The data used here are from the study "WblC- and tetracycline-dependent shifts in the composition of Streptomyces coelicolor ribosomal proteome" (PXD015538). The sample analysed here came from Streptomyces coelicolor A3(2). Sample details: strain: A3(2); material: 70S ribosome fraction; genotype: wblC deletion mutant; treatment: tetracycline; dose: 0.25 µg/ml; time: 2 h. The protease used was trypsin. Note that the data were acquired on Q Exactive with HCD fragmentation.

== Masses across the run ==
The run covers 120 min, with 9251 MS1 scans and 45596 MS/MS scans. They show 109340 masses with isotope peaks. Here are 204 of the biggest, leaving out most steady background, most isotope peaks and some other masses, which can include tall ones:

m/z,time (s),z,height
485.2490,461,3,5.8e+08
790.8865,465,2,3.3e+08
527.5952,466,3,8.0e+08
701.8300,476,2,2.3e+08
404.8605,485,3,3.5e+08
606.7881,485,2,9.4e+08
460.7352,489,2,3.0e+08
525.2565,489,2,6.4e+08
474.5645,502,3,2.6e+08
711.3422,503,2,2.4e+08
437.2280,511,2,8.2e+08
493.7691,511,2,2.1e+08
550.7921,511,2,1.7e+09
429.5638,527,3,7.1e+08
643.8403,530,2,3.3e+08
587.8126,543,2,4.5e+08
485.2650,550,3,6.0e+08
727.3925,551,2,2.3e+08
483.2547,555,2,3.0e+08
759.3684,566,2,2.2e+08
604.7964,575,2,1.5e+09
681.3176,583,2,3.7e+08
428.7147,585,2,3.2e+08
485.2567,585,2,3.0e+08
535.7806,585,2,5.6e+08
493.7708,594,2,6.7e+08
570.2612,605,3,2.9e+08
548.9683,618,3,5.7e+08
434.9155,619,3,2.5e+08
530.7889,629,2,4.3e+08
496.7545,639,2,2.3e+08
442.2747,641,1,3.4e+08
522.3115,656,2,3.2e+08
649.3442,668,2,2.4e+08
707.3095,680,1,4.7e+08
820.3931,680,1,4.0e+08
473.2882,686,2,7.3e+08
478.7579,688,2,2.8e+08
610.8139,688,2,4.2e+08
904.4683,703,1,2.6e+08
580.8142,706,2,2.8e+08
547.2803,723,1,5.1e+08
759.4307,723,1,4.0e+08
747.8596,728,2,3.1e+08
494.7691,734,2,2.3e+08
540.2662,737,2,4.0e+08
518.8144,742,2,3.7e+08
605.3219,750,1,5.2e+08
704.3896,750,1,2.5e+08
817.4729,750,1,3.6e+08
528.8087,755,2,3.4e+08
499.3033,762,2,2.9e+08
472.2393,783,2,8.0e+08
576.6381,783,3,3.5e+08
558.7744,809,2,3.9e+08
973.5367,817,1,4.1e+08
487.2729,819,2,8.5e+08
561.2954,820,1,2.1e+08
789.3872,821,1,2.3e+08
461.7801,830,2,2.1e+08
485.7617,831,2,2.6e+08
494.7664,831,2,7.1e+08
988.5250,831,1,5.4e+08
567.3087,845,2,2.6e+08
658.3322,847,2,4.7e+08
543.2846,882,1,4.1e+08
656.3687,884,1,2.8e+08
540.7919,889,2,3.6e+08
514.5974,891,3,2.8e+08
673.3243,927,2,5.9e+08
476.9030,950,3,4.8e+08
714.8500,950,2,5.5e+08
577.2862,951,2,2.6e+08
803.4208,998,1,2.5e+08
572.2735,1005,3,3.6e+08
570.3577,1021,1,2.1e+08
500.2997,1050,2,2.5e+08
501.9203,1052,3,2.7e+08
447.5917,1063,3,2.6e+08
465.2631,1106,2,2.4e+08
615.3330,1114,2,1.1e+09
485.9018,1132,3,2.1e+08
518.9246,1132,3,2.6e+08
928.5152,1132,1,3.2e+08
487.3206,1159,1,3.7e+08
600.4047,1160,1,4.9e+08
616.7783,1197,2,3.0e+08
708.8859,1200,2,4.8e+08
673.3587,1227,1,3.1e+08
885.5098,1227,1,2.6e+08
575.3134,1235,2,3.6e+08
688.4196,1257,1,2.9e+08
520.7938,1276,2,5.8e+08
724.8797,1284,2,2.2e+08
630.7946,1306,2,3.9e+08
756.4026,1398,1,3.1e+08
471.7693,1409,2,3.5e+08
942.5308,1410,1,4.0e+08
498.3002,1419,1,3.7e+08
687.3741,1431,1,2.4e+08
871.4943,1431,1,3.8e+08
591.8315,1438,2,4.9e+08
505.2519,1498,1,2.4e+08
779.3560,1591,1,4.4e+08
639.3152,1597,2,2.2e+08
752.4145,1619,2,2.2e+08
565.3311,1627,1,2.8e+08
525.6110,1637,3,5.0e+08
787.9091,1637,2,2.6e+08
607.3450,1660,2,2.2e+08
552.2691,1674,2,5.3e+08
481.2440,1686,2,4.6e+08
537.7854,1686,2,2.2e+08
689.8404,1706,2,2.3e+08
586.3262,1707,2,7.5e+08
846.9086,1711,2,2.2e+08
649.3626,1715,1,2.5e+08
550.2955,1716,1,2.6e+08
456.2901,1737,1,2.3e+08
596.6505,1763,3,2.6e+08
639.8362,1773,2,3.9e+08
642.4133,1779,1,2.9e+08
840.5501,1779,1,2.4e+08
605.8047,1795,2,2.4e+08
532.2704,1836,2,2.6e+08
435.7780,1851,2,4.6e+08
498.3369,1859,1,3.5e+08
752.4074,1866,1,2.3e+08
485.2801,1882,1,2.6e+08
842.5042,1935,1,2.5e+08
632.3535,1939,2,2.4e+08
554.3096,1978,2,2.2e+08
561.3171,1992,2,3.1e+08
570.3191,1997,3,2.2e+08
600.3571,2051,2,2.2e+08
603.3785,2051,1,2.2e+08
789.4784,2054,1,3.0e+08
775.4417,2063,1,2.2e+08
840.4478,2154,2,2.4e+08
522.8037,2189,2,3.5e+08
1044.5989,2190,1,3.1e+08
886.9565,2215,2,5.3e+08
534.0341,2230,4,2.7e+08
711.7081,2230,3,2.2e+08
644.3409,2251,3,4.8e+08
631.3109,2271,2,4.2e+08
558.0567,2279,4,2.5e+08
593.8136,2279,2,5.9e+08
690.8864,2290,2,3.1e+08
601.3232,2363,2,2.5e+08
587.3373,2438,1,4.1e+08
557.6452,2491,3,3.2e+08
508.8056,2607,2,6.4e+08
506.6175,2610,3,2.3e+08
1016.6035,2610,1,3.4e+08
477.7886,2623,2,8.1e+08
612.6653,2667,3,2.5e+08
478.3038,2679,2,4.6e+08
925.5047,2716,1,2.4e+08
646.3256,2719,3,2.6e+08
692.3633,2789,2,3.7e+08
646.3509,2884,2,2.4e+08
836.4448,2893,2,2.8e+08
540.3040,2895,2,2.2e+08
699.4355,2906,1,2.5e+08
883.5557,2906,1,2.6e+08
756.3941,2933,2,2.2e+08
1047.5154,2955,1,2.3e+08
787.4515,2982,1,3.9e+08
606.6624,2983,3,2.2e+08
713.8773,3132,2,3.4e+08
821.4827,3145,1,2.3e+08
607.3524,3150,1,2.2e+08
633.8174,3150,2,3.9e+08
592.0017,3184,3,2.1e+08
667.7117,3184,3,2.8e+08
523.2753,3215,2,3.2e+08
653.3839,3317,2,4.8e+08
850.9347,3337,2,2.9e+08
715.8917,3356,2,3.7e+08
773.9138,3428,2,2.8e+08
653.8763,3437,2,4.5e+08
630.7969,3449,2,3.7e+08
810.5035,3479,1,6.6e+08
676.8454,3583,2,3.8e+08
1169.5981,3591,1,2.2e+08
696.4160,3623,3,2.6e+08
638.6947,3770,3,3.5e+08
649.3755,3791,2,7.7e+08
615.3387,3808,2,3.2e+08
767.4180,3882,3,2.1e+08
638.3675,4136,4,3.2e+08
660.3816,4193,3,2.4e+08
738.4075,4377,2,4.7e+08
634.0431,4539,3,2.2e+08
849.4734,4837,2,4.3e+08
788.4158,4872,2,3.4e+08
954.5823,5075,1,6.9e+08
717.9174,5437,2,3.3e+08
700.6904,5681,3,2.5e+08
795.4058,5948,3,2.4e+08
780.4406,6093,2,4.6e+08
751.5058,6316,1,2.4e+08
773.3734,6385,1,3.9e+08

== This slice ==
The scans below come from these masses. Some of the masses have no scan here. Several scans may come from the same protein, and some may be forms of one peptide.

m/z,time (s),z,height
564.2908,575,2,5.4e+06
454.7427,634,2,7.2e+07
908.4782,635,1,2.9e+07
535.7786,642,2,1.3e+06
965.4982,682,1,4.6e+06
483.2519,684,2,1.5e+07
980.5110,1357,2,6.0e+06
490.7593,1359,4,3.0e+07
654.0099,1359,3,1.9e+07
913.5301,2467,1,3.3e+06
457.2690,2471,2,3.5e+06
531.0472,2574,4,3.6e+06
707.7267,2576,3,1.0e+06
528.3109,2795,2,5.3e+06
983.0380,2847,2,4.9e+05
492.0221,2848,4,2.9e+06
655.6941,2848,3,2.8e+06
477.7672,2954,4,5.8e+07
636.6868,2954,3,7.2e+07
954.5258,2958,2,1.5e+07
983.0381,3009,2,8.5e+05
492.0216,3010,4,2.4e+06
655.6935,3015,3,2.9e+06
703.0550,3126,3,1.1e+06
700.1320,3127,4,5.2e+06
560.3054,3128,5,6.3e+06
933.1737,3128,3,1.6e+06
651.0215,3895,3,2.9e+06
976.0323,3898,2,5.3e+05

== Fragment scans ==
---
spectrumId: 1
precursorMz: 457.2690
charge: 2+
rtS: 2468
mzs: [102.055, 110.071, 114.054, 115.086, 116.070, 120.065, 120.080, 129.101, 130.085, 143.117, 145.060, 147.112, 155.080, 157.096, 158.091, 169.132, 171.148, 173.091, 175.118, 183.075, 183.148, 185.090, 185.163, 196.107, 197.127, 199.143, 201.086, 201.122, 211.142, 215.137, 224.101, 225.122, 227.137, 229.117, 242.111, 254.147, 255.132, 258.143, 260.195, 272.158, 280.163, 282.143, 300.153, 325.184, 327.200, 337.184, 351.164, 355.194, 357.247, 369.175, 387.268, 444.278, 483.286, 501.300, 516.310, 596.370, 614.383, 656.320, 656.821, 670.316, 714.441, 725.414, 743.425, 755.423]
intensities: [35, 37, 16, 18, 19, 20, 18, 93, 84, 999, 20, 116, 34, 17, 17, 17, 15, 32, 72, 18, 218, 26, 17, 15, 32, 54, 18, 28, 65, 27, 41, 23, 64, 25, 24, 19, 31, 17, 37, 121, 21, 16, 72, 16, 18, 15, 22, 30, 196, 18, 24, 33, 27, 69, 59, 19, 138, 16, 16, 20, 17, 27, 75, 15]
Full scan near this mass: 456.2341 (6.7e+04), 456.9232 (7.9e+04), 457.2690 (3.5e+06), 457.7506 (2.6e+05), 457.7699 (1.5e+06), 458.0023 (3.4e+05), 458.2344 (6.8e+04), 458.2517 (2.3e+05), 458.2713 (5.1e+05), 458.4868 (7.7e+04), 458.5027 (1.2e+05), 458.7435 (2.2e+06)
Call: [+57.0215]-IELGSPIK (highly likely, 85%); alternatively anything else (less likely, 15%)
Source protein: Large ribosomal subunit protein bL9 (rplI, Q9X8U5)
Assigned peaks:
102.055,imm(E)
129.101,y1-H2O
130.085,y1-NH3
143.117,a1
145.060,internal-GS
147.112,y1
157.096,internal-SP-CO
183.148,internal-PI-CO
185.090,internal-SP
211.142,internal-PI
224.101,internal-GSP-H2O
242.111,internal-GSP
258.143,internal-LGS
260.195,y2
272.158,a2
282.143,b2-H2O
300.153,b2
355.194,internal-LGSP
357.247,y3
444.278,y4
483.286,y5-H2O
501.300,y5
596.370,y6-H2O
614.383,y6
725.414,y7-H2O
743.425,y7

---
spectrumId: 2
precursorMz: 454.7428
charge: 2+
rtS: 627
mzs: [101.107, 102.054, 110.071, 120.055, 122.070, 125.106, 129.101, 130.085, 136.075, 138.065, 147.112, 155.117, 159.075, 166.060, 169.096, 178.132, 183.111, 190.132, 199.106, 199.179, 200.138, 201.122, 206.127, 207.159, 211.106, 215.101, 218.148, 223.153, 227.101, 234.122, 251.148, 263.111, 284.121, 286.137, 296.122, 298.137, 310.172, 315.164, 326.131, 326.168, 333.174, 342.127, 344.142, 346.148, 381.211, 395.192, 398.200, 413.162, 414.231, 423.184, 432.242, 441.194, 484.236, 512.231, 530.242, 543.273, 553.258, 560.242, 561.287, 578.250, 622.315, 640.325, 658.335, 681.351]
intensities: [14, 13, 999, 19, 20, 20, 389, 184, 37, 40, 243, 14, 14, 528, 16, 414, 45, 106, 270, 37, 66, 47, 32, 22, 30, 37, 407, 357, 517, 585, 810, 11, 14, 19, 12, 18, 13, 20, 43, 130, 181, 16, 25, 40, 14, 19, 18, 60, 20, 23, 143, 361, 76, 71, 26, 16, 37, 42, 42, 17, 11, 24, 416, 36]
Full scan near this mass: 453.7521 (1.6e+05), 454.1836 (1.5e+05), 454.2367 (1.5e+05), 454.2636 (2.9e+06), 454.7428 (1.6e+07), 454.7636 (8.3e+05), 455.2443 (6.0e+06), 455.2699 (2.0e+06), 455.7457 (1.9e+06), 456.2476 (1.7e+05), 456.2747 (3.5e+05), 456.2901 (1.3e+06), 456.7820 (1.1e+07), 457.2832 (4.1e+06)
Call: LHPEVDAK (almost certain, 99%)
Source protein: Large ribosomal subunit protein bL9 (rplI, Q9X8U5)
Assigned peaks:
101.107,imm(K)
102.054,imm(E)
110.071,imm(H)
129.101,y1-H2O
130.085,y1-NH3
147.112,y1
199.106,internal-PE-CO
200.138,y2-H2O
201.122,y2-NH3
215.101,internal-VD
218.148,y2
223.153,a2
227.101,internal-PE
251.148,b2
286.137,internal-VDA
315.164,y3-H2O
326.131,internal-EVD-H2O
326.168,internal-PEV
333.174,y3
344.142,internal-EVD
398.200,y7++
414.231,y4-H2O
432.242,y4
441.194,internal-PEVD
512.231,internal-PEVDA
543.273,y5-H2O
561.287,y5
640.325,y6-H2O
658.335,y6

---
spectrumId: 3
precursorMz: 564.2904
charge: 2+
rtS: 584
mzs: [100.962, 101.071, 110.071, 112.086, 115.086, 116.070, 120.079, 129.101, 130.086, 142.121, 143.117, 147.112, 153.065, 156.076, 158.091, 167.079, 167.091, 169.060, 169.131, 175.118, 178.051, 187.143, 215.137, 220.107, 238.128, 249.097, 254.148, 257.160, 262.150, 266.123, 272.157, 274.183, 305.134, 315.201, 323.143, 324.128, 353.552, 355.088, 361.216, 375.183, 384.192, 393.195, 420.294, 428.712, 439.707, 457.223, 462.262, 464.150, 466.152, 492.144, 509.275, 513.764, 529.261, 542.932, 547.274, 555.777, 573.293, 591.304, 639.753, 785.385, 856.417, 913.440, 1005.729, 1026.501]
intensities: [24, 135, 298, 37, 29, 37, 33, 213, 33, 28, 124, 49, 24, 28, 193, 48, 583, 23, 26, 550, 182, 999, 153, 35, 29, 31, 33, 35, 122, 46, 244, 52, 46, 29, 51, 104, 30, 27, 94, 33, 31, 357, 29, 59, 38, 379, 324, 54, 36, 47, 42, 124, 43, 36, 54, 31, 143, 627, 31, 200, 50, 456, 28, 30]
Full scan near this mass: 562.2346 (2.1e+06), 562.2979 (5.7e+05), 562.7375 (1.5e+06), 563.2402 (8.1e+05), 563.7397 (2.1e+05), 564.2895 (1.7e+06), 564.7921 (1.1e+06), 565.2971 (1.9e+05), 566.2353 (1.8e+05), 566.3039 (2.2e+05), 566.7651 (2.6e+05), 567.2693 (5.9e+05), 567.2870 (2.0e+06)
Call: TLGAH[+57.0215]ETSVR (more likely than not, 75%); alternatively anything else (less likely, 25%)
Source protein: Large ribosomal subunit protein bL9 (rplI, Q9X8U5), if the peptide is right
Assigned peaks:
110.071,imm(H)
112.086,imm(R-NH3)
158.091,y1-NH3
175.118,y1
187.143,a2
215.137,b2
238.128,internal-AH[+57.0215]-CO
254.148,b3-H2O
257.160,y2-NH3
266.123,internal-AH[+57.0215]
272.157,b3
274.183,y2
323.143,internal-GAH[+57.0215]
324.128,internal-H[+57.0215]E
361.216,y3
375.183,b7-H2O++
384.192,y6-H2O++
393.195,y6++
428.712,y7++
457.223,y8++
462.262,y4
513.764,y9++
555.777,p-NH3++
573.293,y5-H2O
591.304,y5
785.385,y6
856.417,y7
913.440,y8

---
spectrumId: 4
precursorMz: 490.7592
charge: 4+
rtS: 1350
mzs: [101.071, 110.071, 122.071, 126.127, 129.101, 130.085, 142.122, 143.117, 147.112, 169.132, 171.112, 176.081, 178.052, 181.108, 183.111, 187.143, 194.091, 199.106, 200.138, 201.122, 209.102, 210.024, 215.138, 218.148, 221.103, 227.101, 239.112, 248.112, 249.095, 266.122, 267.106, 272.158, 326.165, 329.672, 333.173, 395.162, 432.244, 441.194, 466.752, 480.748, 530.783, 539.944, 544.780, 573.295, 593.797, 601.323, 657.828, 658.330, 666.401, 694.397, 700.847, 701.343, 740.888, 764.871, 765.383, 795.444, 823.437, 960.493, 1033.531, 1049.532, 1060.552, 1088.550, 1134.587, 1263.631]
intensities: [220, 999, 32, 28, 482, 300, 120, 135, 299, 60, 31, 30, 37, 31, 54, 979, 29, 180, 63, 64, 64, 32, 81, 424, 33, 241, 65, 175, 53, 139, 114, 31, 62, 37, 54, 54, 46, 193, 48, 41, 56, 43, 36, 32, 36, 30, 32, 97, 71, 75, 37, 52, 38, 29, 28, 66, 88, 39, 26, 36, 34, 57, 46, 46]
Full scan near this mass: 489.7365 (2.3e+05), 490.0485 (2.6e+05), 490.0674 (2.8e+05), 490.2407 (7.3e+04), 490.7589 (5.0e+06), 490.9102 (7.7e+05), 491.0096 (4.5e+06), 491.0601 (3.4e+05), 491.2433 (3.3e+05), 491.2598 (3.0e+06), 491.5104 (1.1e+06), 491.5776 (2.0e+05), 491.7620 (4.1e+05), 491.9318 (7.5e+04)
Against scan 2, this peptide measures about 1051.54 Da heavier. The peaks in common include that scan's y1, y2, y3, y4 and y6.
Call: TLGAHETSVRLHPEVDAK (almost certain, 99%)
Source protein: Large ribosomal subunit protein bL9 (rplI, Q9X8U5)
Assigned peaks:
110.071,imm(H)
129.101,y1-H2O
130.085,y1-NH3
143.117,internal-LG-CO
147.112,y1
171.112,internal-LG
181.108,internal-AH-CO
187.143,a2
199.106,internal-PE-CO
200.138,y2-H2O
201.122,y2-NH3
209.102,internal-AH
215.138,b2
218.148,y2
227.101,internal-PE
239.112,internal-HE-CO
249.095,internal-HE-H2O
266.122,internal-GAH
267.106,internal-HE
272.158,b3
329.672,y6++
333.173,y3
395.162,internal-GAHE
432.244,y4
441.194,internal-PEVD
539.944,y14+++
658.330,y6
740.888,y13++

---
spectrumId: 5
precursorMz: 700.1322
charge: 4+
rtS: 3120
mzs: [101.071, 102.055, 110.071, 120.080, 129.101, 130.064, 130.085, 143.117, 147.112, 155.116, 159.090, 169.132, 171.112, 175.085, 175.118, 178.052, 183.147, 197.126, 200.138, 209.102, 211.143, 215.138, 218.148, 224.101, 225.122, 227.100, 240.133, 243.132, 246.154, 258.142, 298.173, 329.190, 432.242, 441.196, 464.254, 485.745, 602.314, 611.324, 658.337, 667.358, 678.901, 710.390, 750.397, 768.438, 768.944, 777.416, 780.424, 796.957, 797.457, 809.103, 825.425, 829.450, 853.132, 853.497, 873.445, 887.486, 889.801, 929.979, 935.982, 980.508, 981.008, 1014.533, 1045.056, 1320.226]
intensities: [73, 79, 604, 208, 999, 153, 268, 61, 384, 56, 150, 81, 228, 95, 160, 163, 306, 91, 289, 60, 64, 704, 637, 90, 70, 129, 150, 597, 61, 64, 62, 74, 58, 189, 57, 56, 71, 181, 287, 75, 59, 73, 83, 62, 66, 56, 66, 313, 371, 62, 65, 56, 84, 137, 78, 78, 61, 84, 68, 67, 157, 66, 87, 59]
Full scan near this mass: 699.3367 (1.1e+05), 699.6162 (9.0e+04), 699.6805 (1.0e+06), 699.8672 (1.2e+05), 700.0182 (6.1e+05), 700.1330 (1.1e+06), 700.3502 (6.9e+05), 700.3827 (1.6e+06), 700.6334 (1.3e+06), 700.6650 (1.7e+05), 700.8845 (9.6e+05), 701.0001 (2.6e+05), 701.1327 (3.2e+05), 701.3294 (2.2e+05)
Relative to scan 4, this peptide measures about 837.49 Da heavier. Shared peaks include that scan's y1, y2, y4 and y6.
Call: IELGSPIKTLGAHETSVRLHPEVDAK (highly likely, 90%)
Source protein: Large ribosomal subunit protein bL9 (rplI, Q9X8U5)
Assigned peaks:
102.055,imm(E)
110.071,imm(H)
129.101,y1-H2O
130.085,y1-NH3
147.112,y1
200.138,y2-H2O
215.138,a2
218.148,y2
225.122,b2-H2O
240.133,internal-LGS-H2O
243.132,b2
258.142,internal-LGS
298.173,internal-SPI
432.242,y4
441.196,internal-PEVD
658.337,y6
667.358,y12-H2O++
873.445,y16++
929.979,y17++
980.508,y18++

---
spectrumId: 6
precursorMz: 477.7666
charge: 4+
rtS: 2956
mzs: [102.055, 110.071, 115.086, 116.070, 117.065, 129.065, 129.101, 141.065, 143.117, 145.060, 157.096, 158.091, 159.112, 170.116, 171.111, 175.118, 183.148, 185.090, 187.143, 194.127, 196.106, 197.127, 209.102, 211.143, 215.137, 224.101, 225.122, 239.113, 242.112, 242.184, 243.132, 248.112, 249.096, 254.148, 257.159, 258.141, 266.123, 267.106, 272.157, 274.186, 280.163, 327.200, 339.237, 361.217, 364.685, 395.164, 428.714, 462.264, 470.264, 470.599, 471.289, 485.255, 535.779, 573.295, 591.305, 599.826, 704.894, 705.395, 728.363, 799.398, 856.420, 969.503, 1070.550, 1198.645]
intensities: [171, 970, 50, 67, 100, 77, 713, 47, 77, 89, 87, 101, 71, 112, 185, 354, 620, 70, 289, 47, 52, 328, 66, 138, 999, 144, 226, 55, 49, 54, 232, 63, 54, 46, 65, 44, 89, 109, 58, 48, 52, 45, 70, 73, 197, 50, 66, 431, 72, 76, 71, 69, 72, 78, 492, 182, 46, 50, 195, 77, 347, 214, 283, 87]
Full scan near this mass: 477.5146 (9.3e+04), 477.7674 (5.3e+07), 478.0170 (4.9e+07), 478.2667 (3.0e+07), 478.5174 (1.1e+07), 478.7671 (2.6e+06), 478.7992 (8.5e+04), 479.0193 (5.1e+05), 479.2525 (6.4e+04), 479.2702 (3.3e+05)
Compared with scan 5, this peptide measures about 889.46 Da lighter. The peaks in common include that scan's b2. Moved by the same mass, divided by the ion's charge: scan 5's y16++ to 428.714 (y8++ here), y17++ to 485.255 (y9++ here), y18++ to 535.779 (y10++ here).
Call: IELGSPIKTLGAHETSVR (almost certain, 99%)
Source protein: Large ribosomal subunit protein bL9 (rplI, Q9X8U5)
Assigned peaks:
102.055,imm(E)
110.071,imm(H)
117.065,internal-GS-CO
129.065,internal-GA
143.117,internal-LG-CO
145.060,internal-GS
157.096,internal-SP-CO
158.091,y1-NH3
171.111,internal-LG
175.118,y1
183.148,internal-PI-CO
185.090,internal-SP
209.102,internal-AH
211.143,internal-PI
215.137,a2
224.101,internal-GSP-H2O
225.122,b2-H2O
239.113,internal-HE-CO
242.112,internal-GSP
242.184,internal-IK
243.132,b2
249.096,internal-HE-H2O
254.148,internal-TLG-H2O
257.159,y2-NH3
258.141,internal-LGS
266.123,internal-GAH
267.106,internal-HE
272.157,internal-TLG
274.186,y2
339.237,internal-PIK
361.217,y3
364.685,y6++
395.164,internal-GAHE
428.714,y8++
462.264,y4
470.264,y13+++
470.599,y13+++ M+1
485.255,y9++
535.779,y10++
573.295,y5-H2O
591.305,y5
599.826,y11++
704.894,y13++
705.395,y13++ M+1
728.363,y6
799.398,y7
856.420,y8
969.503,y9
1070.550,y10
1198.645,y11

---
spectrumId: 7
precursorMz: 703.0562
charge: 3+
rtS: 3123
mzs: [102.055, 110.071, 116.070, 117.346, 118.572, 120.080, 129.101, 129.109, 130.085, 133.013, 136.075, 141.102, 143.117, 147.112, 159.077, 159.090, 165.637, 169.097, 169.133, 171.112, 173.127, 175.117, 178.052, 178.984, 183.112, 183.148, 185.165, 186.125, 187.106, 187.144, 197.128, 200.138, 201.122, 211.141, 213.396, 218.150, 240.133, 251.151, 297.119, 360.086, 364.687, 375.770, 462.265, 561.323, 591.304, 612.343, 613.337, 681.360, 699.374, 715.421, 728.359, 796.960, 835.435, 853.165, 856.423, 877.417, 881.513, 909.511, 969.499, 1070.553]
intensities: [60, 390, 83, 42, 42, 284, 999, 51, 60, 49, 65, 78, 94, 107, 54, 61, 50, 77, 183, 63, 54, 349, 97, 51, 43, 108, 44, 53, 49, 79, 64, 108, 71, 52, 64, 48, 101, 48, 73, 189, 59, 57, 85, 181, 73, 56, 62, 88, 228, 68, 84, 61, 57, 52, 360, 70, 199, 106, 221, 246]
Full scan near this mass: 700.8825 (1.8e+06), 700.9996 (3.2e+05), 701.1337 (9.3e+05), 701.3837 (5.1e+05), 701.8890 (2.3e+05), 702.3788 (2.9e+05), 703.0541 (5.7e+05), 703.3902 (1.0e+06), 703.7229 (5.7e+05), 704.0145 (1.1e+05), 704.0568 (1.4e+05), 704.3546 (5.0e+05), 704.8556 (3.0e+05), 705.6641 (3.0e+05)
Compared with scan 6, the neutral mass is about 199.11 Da heavier. Recurring here: that scan's y1, y4, y5, y6, y6++, y8, y9 and y10.
Call: [+43.0058]-RIELGSPIKTLGAHETSVR (more likely than not, 70%); alternatively anything else (less likely, 30%)
Source protein: Large ribosomal subunit protein bL9 (rplI, Q9X8U5), if the peptide is right
Assigned peaks:
102.055,imm(E)
110.071,imm(H)
175.117,y1
364.687,y6++
462.265,y4
591.304,y5
612.343,b5
681.360,b6-H2O
699.374,b6
728.359,y6
856.423,y8
881.513,a8
909.511,b8
969.499,y9
1070.553,y10

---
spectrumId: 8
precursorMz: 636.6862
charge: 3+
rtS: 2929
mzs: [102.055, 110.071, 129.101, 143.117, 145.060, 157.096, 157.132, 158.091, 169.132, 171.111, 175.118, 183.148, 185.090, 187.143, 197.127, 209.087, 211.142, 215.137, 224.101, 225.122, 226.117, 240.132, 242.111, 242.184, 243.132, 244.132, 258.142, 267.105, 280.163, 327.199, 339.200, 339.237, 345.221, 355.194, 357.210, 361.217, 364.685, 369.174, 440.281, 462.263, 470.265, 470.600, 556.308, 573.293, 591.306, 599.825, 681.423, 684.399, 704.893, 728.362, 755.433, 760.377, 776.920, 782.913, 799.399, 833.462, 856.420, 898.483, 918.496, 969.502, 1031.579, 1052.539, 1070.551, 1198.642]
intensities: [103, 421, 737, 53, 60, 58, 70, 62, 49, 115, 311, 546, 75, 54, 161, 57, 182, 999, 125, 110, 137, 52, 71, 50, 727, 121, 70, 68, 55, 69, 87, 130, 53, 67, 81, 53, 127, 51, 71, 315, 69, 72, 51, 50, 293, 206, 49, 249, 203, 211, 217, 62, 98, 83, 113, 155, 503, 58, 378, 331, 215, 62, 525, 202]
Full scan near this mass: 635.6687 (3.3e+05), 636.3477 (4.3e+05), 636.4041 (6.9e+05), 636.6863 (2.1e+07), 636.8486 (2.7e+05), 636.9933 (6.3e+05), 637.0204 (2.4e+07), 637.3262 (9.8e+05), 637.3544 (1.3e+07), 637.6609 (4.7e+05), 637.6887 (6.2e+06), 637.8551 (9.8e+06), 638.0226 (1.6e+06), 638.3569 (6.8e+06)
Same neutral mass as scan 6, in a different charge state and at about the same time. The peaks in common include scan 6's y6++, y7, y8, y9, y10, y11, y11++ and y13++.
Call: IELGSPIKTLGAHETSVR (almost certain, 99%)
Source protein: Large ribosomal subunit protein bL9 (rplI, Q9X8U5)
Assigned peaks:
102.055,imm(E)
110.071,imm(H)
143.117,internal-LG-CO
145.060,internal-GS
157.096,internal-SP-CO
158.091,y1-NH3
171.111,internal-LG
175.118,y1
183.148,internal-PI-CO
185.090,internal-SP
211.142,internal-PI
215.137,a2
224.101,internal-GSP-H2O
225.122,b2-H2O
240.132,internal-LGS-H2O
242.111,internal-GSP
242.184,internal-IK
243.132,b2
258.142,internal-LGS
267.105,internal-HE
339.237,internal-PIK
355.194,internal-LGSP
361.217,y3
364.685,y6++
440.281,internal-PIKT
462.263,y4
573.293,y5-H2O
591.306,y5
599.825,y11++
704.893,y13++
728.362,y6
776.920,y15++
799.399,y7
833.462,y16++
856.420,y8
969.502,y9
1052.539,y10-H2O
1070.551,y10
1198.642,y11

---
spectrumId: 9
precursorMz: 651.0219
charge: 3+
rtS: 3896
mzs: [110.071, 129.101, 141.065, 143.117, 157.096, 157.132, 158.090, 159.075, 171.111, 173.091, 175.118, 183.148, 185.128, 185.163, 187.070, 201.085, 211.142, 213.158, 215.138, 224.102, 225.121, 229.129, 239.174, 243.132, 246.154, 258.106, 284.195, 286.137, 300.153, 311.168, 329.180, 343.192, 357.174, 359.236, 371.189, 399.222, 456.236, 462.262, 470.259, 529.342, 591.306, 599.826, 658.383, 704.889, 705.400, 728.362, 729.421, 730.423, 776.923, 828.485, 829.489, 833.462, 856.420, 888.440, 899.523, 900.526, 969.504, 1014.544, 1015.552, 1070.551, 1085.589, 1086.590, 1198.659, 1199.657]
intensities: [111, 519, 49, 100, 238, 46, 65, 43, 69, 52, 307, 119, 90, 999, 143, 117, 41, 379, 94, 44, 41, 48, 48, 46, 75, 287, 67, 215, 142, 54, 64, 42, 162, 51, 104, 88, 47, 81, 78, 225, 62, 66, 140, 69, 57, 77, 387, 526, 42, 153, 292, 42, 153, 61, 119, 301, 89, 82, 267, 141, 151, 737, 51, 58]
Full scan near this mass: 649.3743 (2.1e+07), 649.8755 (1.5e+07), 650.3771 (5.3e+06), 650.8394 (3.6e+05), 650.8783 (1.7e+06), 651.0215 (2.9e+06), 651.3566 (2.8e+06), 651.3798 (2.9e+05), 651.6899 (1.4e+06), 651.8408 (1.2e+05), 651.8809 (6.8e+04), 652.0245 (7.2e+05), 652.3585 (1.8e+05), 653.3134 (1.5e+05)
Compared with scan 6, the neutral mass is about 43.01 Da heavier. The peaks in common include scan 6's y4, y5, y6, y8, y9, y10, y11++ and y13++. Moved by the same mass: scan 6's b2 to 286.137.
Call: [+43.0058]-IELGSPIKTLGAHETSVR (highly likely, 90%)
Source protein: Large ribosomal subunit protein bL9 (rplI, Q9X8U5)
Assigned peaks:
110.071,imm(H)
129.101,a1
157.096,b1
158.090,y1-NH3
175.118,y1
286.137,b2
300.153,internal-ELG
399.222,b3
462.262,y4
591.306,y5
599.826,y11++
704.889,y13++
728.362,y6
776.923,y15++
833.462,y16++
856.420,y8
969.504,y9
1070.551,y10

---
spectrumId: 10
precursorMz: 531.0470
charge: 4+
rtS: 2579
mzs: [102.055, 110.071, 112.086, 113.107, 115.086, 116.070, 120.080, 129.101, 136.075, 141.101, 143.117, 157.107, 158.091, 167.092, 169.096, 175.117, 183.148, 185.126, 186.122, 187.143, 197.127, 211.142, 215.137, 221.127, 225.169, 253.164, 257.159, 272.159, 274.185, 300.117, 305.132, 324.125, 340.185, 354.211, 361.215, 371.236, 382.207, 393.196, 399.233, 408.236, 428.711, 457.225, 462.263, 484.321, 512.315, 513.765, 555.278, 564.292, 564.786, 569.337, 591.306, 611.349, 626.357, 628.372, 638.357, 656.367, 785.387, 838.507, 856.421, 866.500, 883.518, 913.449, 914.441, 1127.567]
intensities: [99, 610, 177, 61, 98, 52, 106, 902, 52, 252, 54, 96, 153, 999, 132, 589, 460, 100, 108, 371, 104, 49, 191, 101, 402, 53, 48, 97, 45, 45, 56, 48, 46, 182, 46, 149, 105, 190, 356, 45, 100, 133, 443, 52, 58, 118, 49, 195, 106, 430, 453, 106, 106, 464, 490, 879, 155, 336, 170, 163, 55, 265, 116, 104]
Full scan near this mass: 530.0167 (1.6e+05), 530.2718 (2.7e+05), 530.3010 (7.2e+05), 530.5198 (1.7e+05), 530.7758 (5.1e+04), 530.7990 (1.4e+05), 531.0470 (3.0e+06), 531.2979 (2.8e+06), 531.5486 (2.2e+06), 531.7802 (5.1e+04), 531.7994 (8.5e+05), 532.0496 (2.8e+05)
Against scan 6, the neutral mass is about 213.12 Da heavier. Recurring here: that scan's y1, y2, y3, y4 and y5.
Call: RIELGSPIKTLGAH[+57.0215]ETSVR (highly likely, 90%)
Source protein: Large ribosomal subunit protein bL9 (rplI, Q9X8U5)
Assigned peaks:
102.055,imm(E)
110.071,imm(H)
112.086,imm(R-NH3)
157.107,y1-H2O
158.091,y1-NH3
175.117,y1
183.148,internal-PI-CO
187.143,internal-TL-CO
197.127,internal-TL-H2O
211.142,internal-PI
215.137,internal-TL
253.164,b2-NH3
257.159,y2-NH3
272.159,internal-TLG
274.185,y2
361.215,y3
371.236,a3
382.207,b3-NH3
393.196,y6++
399.233,b3
428.711,y7++
457.225,y8++
462.263,y4
484.321,a4
512.315,b4
513.765,y9++
555.278,y10-H2O++
564.292,y10++
569.337,b5
591.306,y5
628.372,a6
638.357,b6-H2O
656.367,b6
785.387,y6
838.507,a8
856.421,y7
866.500,b8
913.449,y8
1127.567,y10

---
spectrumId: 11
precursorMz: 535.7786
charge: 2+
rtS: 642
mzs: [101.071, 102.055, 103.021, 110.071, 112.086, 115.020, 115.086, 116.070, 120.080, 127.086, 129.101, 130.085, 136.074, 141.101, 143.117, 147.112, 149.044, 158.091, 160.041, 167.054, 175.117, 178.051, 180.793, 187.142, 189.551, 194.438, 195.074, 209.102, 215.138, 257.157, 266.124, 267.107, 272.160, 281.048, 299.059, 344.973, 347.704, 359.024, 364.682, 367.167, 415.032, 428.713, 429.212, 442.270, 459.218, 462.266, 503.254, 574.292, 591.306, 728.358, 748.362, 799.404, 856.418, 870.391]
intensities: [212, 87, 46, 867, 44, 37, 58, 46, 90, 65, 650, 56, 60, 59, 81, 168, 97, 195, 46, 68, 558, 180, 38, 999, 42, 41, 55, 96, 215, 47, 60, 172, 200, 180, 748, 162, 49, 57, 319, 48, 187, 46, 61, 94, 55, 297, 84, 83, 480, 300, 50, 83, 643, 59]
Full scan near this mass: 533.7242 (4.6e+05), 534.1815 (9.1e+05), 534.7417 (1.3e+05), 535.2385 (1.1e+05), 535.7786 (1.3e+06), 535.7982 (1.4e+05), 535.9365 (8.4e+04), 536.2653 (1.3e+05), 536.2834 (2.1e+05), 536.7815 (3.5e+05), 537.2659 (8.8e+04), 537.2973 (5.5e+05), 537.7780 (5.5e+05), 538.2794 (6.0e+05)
Compared with scan 8, this peptide measures about 837.49 Da lighter. Recurring here: scan 8's y1, y4, y5, y6, y6++, y7 and y8.
Call: TLGAHETSVR (almost certain, 99%)
Source protein: Large ribosomal subunit protein bL9 (rplI, Q9X8U5)
Assigned peaks:
102.055,imm(E)
110.071,imm(H)
112.086,imm(R-NH3)
158.091,y1-NH3
175.117,y1
187.142,a2
209.102,internal-AH
215.138,b2
257.157,y2-NH3
266.124,internal-GAH
267.107,internal-HE
272.160,b3
364.682,y6++
428.713,y8++
462.266,y4
574.292,y5-NH3
591.306,y5
728.358,y6
799.404,y7
856.418,y8

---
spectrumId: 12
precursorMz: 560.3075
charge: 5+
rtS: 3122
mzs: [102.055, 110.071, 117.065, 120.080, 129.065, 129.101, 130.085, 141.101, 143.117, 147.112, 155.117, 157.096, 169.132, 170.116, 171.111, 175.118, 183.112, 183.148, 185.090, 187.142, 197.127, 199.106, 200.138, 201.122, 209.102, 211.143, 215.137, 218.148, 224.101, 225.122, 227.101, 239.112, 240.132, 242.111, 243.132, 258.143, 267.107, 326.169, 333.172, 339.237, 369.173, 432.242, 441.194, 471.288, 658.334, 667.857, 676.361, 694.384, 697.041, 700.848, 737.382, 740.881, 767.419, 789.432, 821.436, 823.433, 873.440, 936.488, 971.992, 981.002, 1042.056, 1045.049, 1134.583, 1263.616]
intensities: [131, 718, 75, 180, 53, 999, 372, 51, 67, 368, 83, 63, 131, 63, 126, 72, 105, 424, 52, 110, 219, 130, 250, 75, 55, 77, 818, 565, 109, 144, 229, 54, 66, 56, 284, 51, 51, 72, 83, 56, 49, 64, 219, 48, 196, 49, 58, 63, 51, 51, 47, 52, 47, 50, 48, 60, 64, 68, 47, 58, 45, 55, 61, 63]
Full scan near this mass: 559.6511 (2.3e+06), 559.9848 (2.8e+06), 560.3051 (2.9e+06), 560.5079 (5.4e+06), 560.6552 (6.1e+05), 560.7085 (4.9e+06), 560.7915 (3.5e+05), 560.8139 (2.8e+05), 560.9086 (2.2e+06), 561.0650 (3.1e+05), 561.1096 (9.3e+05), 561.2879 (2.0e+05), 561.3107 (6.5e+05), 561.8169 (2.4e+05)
The same neutral mass as scan 5, in a different charge state and at about the same time. The peaks in common include that scan's b2, y1, y2, y4, y6 and y16++.
Call: IELGSPIKTLGAHETSVRLHPEVDAK (highly likely, 90%)
Source protein: Large ribosomal subunit protein bL9 (rplI, Q9X8U5)
Assigned peaks:
102.055,imm(E)
110.071,imm(H)
129.065,internal-GA
129.101,y1-H2O
130.085,y1-NH3
143.117,internal-LG-CO
147.112,y1
157.096,internal-SP-CO
171.111,internal-LG
183.148,internal-PI-CO
185.090,internal-SP
199.106,internal-PE-CO
200.138,y2-H2O
201.122,y2-NH3
209.102,internal-AH
211.143,internal-PI
215.137,a2
218.148,y2
224.101,internal-GSP-H2O
225.122,b2-H2O
227.101,internal-PE
239.112,internal-HE-CO
240.132,internal-LGS-H2O
242.111,internal-GSP
243.132,b2
258.143,internal-LGS
267.107,internal-HE
326.169,internal-PEV
333.172,y3
339.237,internal-PIK
432.242,y4
441.194,internal-PEVD
658.334,y6
667.857,y12-NH3++
676.361,y12++
740.881,y13++
789.432,b22+++
873.440,y16++
971.992,y18-NH3++

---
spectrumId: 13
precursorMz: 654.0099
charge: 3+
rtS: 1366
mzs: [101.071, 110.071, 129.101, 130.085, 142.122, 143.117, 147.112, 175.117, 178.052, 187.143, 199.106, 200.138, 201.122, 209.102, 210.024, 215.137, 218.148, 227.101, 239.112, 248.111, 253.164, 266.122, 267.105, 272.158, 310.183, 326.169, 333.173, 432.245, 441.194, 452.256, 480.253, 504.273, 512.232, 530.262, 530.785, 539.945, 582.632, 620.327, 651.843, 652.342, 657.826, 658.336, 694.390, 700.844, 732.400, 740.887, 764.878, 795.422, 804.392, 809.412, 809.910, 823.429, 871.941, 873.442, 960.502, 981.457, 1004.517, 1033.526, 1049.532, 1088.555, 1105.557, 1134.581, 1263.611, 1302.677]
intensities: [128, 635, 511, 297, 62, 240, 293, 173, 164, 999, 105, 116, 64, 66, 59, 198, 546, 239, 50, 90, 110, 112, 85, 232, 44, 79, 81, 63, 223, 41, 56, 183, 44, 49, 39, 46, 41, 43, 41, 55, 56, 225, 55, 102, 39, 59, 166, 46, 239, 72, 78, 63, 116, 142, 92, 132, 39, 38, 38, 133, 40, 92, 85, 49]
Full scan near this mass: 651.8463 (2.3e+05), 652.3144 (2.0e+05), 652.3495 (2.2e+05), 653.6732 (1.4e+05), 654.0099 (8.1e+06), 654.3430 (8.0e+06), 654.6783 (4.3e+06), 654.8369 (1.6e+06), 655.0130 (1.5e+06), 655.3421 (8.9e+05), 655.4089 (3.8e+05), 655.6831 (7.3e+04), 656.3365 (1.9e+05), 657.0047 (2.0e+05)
Same neutral mass as scan 4, in a different charge state and at about the same time. Recurring here: that scan's b2, b3, y1, y2, y3, y4, y6 and y13++.
Call: TLGAHETSVRLHPEVDAK (almost certain, 99%)
Source protein: Large ribosomal subunit protein bL9 (rplI, Q9X8U5)
Assigned peaks:
110.071,imm(H)
129.101,y1-H2O
130.085,y1-NH3
147.112,y1
187.143,a2
199.106,internal-PE-CO
200.138,y2-H2O
201.122,y2-NH3
209.102,internal-AH
215.137,b2
218.148,y2
227.101,internal-PE
239.112,internal-HE-CO
266.122,internal-GAH
267.105,internal-HE
272.158,b3
326.169,internal-PEV
333.173,y3
432.245,y4
441.194,internal-PEVD
452.256,a5
480.253,b5
512.232,internal-PEVDA
582.632,y16+++
620.327,y17+++
651.843,b12++
652.342,b12++ M+1
658.336,y6
740.887,y13++
809.412,y14++
809.910,y14++ M+1
871.941,b16++
873.442,y16++
1302.677,b12

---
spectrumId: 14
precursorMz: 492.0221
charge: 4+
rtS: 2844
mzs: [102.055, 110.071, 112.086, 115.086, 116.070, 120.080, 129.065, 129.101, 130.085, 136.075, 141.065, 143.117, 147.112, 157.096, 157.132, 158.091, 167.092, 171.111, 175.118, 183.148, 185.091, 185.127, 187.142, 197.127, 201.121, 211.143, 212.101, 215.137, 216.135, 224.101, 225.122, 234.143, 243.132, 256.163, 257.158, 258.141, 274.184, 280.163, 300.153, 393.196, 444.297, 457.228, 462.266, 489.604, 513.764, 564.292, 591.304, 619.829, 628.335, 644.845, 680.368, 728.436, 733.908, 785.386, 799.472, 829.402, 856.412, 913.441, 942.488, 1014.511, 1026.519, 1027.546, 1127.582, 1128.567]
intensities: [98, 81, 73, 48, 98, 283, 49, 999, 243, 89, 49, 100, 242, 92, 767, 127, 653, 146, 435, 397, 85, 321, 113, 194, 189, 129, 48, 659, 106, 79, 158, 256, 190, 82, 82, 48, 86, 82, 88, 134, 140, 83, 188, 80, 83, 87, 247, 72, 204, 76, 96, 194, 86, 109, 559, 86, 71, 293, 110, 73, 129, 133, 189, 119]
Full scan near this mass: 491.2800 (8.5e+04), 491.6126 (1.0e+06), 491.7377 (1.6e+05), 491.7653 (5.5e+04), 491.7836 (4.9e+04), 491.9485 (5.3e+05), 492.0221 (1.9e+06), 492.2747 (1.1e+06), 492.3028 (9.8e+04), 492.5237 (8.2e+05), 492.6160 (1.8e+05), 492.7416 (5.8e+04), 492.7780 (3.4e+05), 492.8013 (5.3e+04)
Compared with scan 6, the neutral mass is about 57.02 Da heavier. Recurring here: scan 6's b2, y1, y2, y4 and y5. Moved by the same mass, divided by the ion's charge: scan 6's y6 to 785.386, y6++ to 393.196, y7 to 856.412, y8 to 913.441, y8++ to 457.228.
Call: IELGSPIKTLGAH[+57.0215]ETSVR (highly likely, 90%)
Source protein: Large ribosomal subunit protein bL9 (rplI, Q9X8U5)
Assigned peaks:
102.055,imm(E)
110.071,imm(H)
112.086,imm(R-NH3)
158.091,y1-NH3
175.118,y1
215.137,a2
225.122,b2-H2O
243.132,b2
257.158,y2-NH3
258.141,internal-LGS
274.184,y2
300.153,internal-ELG
393.196,y6++
457.228,y8++
462.266,y4
513.764,y9++
564.292,y10++
591.304,y5
619.829,y11-NH3++
628.335,y11++
785.386,y6
856.412,y7
913.441,y8
1026.519,y9
1127.582,y10

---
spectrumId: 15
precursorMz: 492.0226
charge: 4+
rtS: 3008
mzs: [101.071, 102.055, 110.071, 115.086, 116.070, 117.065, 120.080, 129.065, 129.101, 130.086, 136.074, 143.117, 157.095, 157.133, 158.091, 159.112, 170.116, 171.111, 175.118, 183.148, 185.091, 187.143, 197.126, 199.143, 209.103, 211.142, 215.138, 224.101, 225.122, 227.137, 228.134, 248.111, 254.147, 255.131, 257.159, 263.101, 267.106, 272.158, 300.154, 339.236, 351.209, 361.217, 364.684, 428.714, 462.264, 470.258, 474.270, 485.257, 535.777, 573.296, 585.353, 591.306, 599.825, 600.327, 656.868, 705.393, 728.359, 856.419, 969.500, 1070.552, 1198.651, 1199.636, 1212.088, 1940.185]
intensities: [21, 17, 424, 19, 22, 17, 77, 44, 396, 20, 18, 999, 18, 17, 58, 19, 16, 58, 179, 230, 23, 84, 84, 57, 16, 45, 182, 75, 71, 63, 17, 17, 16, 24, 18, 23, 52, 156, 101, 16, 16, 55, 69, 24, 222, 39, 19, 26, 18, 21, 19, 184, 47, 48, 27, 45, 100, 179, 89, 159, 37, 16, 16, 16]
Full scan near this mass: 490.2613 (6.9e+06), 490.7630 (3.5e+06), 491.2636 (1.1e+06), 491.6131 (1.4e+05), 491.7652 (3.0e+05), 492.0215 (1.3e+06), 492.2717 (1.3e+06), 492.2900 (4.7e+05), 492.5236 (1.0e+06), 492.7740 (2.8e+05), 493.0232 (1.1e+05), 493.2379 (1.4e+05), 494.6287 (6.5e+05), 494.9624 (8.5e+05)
The same precursor as scan 14, but 3 min later. A modification may sit on another residue here, which would move the fragments between the two sites. Shared peaks include scan 14's y1, y4 and y5.
Call: [+57.0215]-IELGSPIKTLGAHETSVR (highly likely, 90%)
Source protein: Large ribosomal subunit protein bL9 (rplI, Q9X8U5)
Assigned peaks:
101.071,internal-GA-CO
102.055,imm(E)
110.071,imm(H)
129.065,internal-GA
143.117,a1
157.095,internal-SP-CO
158.091,y1-NH3
171.111,b1
175.118,y1
183.148,internal-PI-CO
185.091,internal-SP
187.143,internal-TL-CO
197.126,internal-TL-H2O
209.103,internal-AH
211.142,internal-PI
215.138,internal-TL
257.159,y2-NH3
267.106,internal-HE
272.158,a2
300.154,b2
339.236,internal-PIK
361.217,y3
364.684,y6++
428.714,y8++
462.264,y4
470.258,b4
485.257,y9++
535.777,y10++
573.296,y5-H2O
591.306,y5
599.825,y11++
600.327,y11++ M+1
728.359,y6
856.419,y8
969.500,y9
1070.552,y10
1198.651,y11

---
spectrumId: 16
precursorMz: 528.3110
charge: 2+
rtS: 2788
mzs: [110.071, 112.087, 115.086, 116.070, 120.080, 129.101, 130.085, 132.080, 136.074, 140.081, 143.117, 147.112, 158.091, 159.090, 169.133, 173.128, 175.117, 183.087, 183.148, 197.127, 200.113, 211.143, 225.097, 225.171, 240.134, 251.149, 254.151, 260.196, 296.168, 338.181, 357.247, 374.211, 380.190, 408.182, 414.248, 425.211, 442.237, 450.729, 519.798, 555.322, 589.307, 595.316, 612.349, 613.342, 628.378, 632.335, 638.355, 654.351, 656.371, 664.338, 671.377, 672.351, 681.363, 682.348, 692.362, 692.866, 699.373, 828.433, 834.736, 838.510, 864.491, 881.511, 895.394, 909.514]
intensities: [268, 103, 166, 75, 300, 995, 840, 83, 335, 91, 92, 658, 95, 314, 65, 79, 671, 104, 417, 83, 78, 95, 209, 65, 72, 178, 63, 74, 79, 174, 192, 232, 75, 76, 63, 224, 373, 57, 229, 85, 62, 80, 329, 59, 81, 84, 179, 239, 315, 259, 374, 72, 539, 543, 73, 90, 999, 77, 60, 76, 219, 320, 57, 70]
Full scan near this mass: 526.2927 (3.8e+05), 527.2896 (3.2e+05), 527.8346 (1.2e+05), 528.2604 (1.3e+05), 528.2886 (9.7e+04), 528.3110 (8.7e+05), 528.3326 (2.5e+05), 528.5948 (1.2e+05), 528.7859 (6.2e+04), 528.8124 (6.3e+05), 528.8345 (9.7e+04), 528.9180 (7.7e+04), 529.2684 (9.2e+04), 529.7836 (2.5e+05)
Against scan 1, this peptide measures about 142.08 Da heavier. Recurring here: that scan's y1, y2 and y3. Moved by the same mass: scan 1's b2 to 442.237 (b3 here).
Call: [+43.0058]-RIELGSPIK (highly likely, 90%)
Source protein: Large ribosomal subunit protein bL9 (rplI, Q9X8U5)
Assigned peaks:
112.087,imm(R-NH3)
129.101,y1-H2O
130.085,y1-NH3
147.112,y1
183.148,internal-PI-CO
200.113,b1
211.143,internal-PI
251.149,y5++
260.196,y2
296.168,b2-NH3
357.247,y3
414.248,a3
425.211,b3-NH3
442.237,b3
519.798,p-NH3++
555.322,b4
595.316,b5-NH3
612.349,b5
671.377,a6
681.363,b6-H2O
682.348,b6-NH3
699.373,b6
838.510,y8-H2O
881.511,a8
909.514,b8

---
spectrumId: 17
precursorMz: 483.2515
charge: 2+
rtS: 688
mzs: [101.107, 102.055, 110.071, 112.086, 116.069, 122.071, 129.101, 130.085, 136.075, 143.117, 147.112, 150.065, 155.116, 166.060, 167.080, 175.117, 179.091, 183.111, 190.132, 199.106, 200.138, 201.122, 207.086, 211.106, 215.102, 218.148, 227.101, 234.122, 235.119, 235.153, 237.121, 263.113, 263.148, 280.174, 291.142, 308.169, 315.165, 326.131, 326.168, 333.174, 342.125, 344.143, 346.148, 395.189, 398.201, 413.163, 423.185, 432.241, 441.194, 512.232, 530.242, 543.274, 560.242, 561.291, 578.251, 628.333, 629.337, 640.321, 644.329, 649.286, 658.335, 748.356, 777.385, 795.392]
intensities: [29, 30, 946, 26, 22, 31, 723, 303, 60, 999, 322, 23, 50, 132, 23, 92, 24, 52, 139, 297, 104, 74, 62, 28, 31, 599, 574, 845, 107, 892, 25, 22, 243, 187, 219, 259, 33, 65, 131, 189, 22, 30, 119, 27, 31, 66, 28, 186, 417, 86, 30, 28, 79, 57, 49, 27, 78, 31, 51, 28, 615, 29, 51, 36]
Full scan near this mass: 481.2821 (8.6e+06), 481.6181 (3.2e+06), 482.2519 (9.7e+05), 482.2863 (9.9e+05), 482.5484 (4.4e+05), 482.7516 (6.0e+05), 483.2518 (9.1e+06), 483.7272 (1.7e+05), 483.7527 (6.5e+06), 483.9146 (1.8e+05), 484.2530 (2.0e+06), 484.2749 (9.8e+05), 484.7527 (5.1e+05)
Against scan 2, this peptide measures about 57.02 Da heavier. The peaks in common include that scan's y1, y2, y3, y4, y6 and y7++. Moved by the same mass: that scan's b2 to 308.169.
Call: [+57.0215]-LHPEVDAK (highly likely, 90%)
Source protein: Large ribosomal subunit protein bL9 (rplI, Q9X8U5)
Assigned peaks:
101.107,imm(K)
102.055,imm(E)
110.071,imm(H)
129.101,y1-H2O
130.085,y1-NH3
143.117,a1
147.112,y1
199.106,internal-PE-CO
200.138,y2-H2O
201.122,y2-NH3
215.102,internal-VD
218.148,y2
227.101,internal-PE
235.119,internal-HP
280.174,a2
308.169,b2
315.165,y3-H2O
326.131,internal-EVD-H2O
326.168,internal-PEV
333.174,y3
344.143,internal-EVD
398.201,y7++
432.241,y4
441.194,internal-PEVD
512.232,internal-PEVDA
543.274,y5-H2O
640.321,y6-H2O
658.335,y6
748.356,b6
777.385,y7-H2O
795.392,y7

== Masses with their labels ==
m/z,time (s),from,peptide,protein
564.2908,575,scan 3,TLGAH[+57.0215]ETSVR (uncertain),"rplI, if the peptide is right"
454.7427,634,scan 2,LHPEVDAK,rplI
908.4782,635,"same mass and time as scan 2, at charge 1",LHPEVDAK,rplI
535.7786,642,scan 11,TLGAHETSVR,rplI
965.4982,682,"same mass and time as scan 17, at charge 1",[+57.0215]-LHPEVDAK,rplI
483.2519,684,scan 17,[+57.0215]-LHPEVDAK,rplI
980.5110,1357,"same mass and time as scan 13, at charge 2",TLGAHETSVRLHPEVDAK,rplI
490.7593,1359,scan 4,TLGAHETSVRLHPEVDAK,rplI
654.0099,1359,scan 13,TLGAHETSVRLHPEVDAK,rplI
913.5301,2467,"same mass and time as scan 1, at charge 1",[+57.0215]-IELGSPIK,rplI
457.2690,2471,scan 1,[+57.0215]-IELGSPIK,rplI
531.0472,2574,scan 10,RIELGSPIKTLGAH[+57.0215]ETSVR,rplI
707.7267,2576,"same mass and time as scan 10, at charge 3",RIELGSPIKTLGAH[+57.0215]ETSVR,rplI
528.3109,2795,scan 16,[+43.0058]-RIELGSPIK,rplI
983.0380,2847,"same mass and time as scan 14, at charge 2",IELGSPIKTLGAH[+57.0215]ETSVR,rplI
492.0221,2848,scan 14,IELGSPIKTLGAH[+57.0215]ETSVR,rplI
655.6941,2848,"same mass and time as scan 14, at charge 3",IELGSPIKTLGAH[+57.0215]ETSVR,rplI
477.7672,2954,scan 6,IELGSPIKTLGAHETSVR,rplI
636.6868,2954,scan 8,IELGSPIKTLGAHETSVR,rplI
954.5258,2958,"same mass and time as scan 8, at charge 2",IELGSPIKTLGAHETSVR,rplI
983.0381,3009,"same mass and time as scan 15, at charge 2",[+57.0215]-IELGSPIKTLGAHETSVR,rplI
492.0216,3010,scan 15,[+57.0215]-IELGSPIKTLGAHETSVR,rplI
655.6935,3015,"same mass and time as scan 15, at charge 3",[+57.0215]-IELGSPIKTLGAHETSVR,rplI
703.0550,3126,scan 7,[+43.0058]-RIELGSPIKTLGAHETSVR (uncertain),"rplI, if the peptide is right"
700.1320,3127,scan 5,IELGSPIKTLGAHETSVRLHPEVDAK,rplI
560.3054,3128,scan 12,IELGSPIKTLGAHETSVRLHPEVDAK,rplI
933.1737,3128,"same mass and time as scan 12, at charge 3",IELGSPIKTLGAHETSVRLHPEVDAK,rplI
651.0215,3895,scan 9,[+43.0058]-IELGSPIKTLGAHETSVR,rplI
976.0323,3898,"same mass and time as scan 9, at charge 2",[+43.0058]-IELGSPIKTLGAHETSVR,rplI

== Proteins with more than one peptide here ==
- Scans 1, 2, 4, 5, 6, 8, 9, 10, 11, 12, 13, 14, 15, 16 and 17: 8 peptides of Large ribosomal subunit protein bL9 (rplI, Q9X8U5). These scans cover residues 114-140 of its 148 residues. Scans 3 and 7 may belong here too.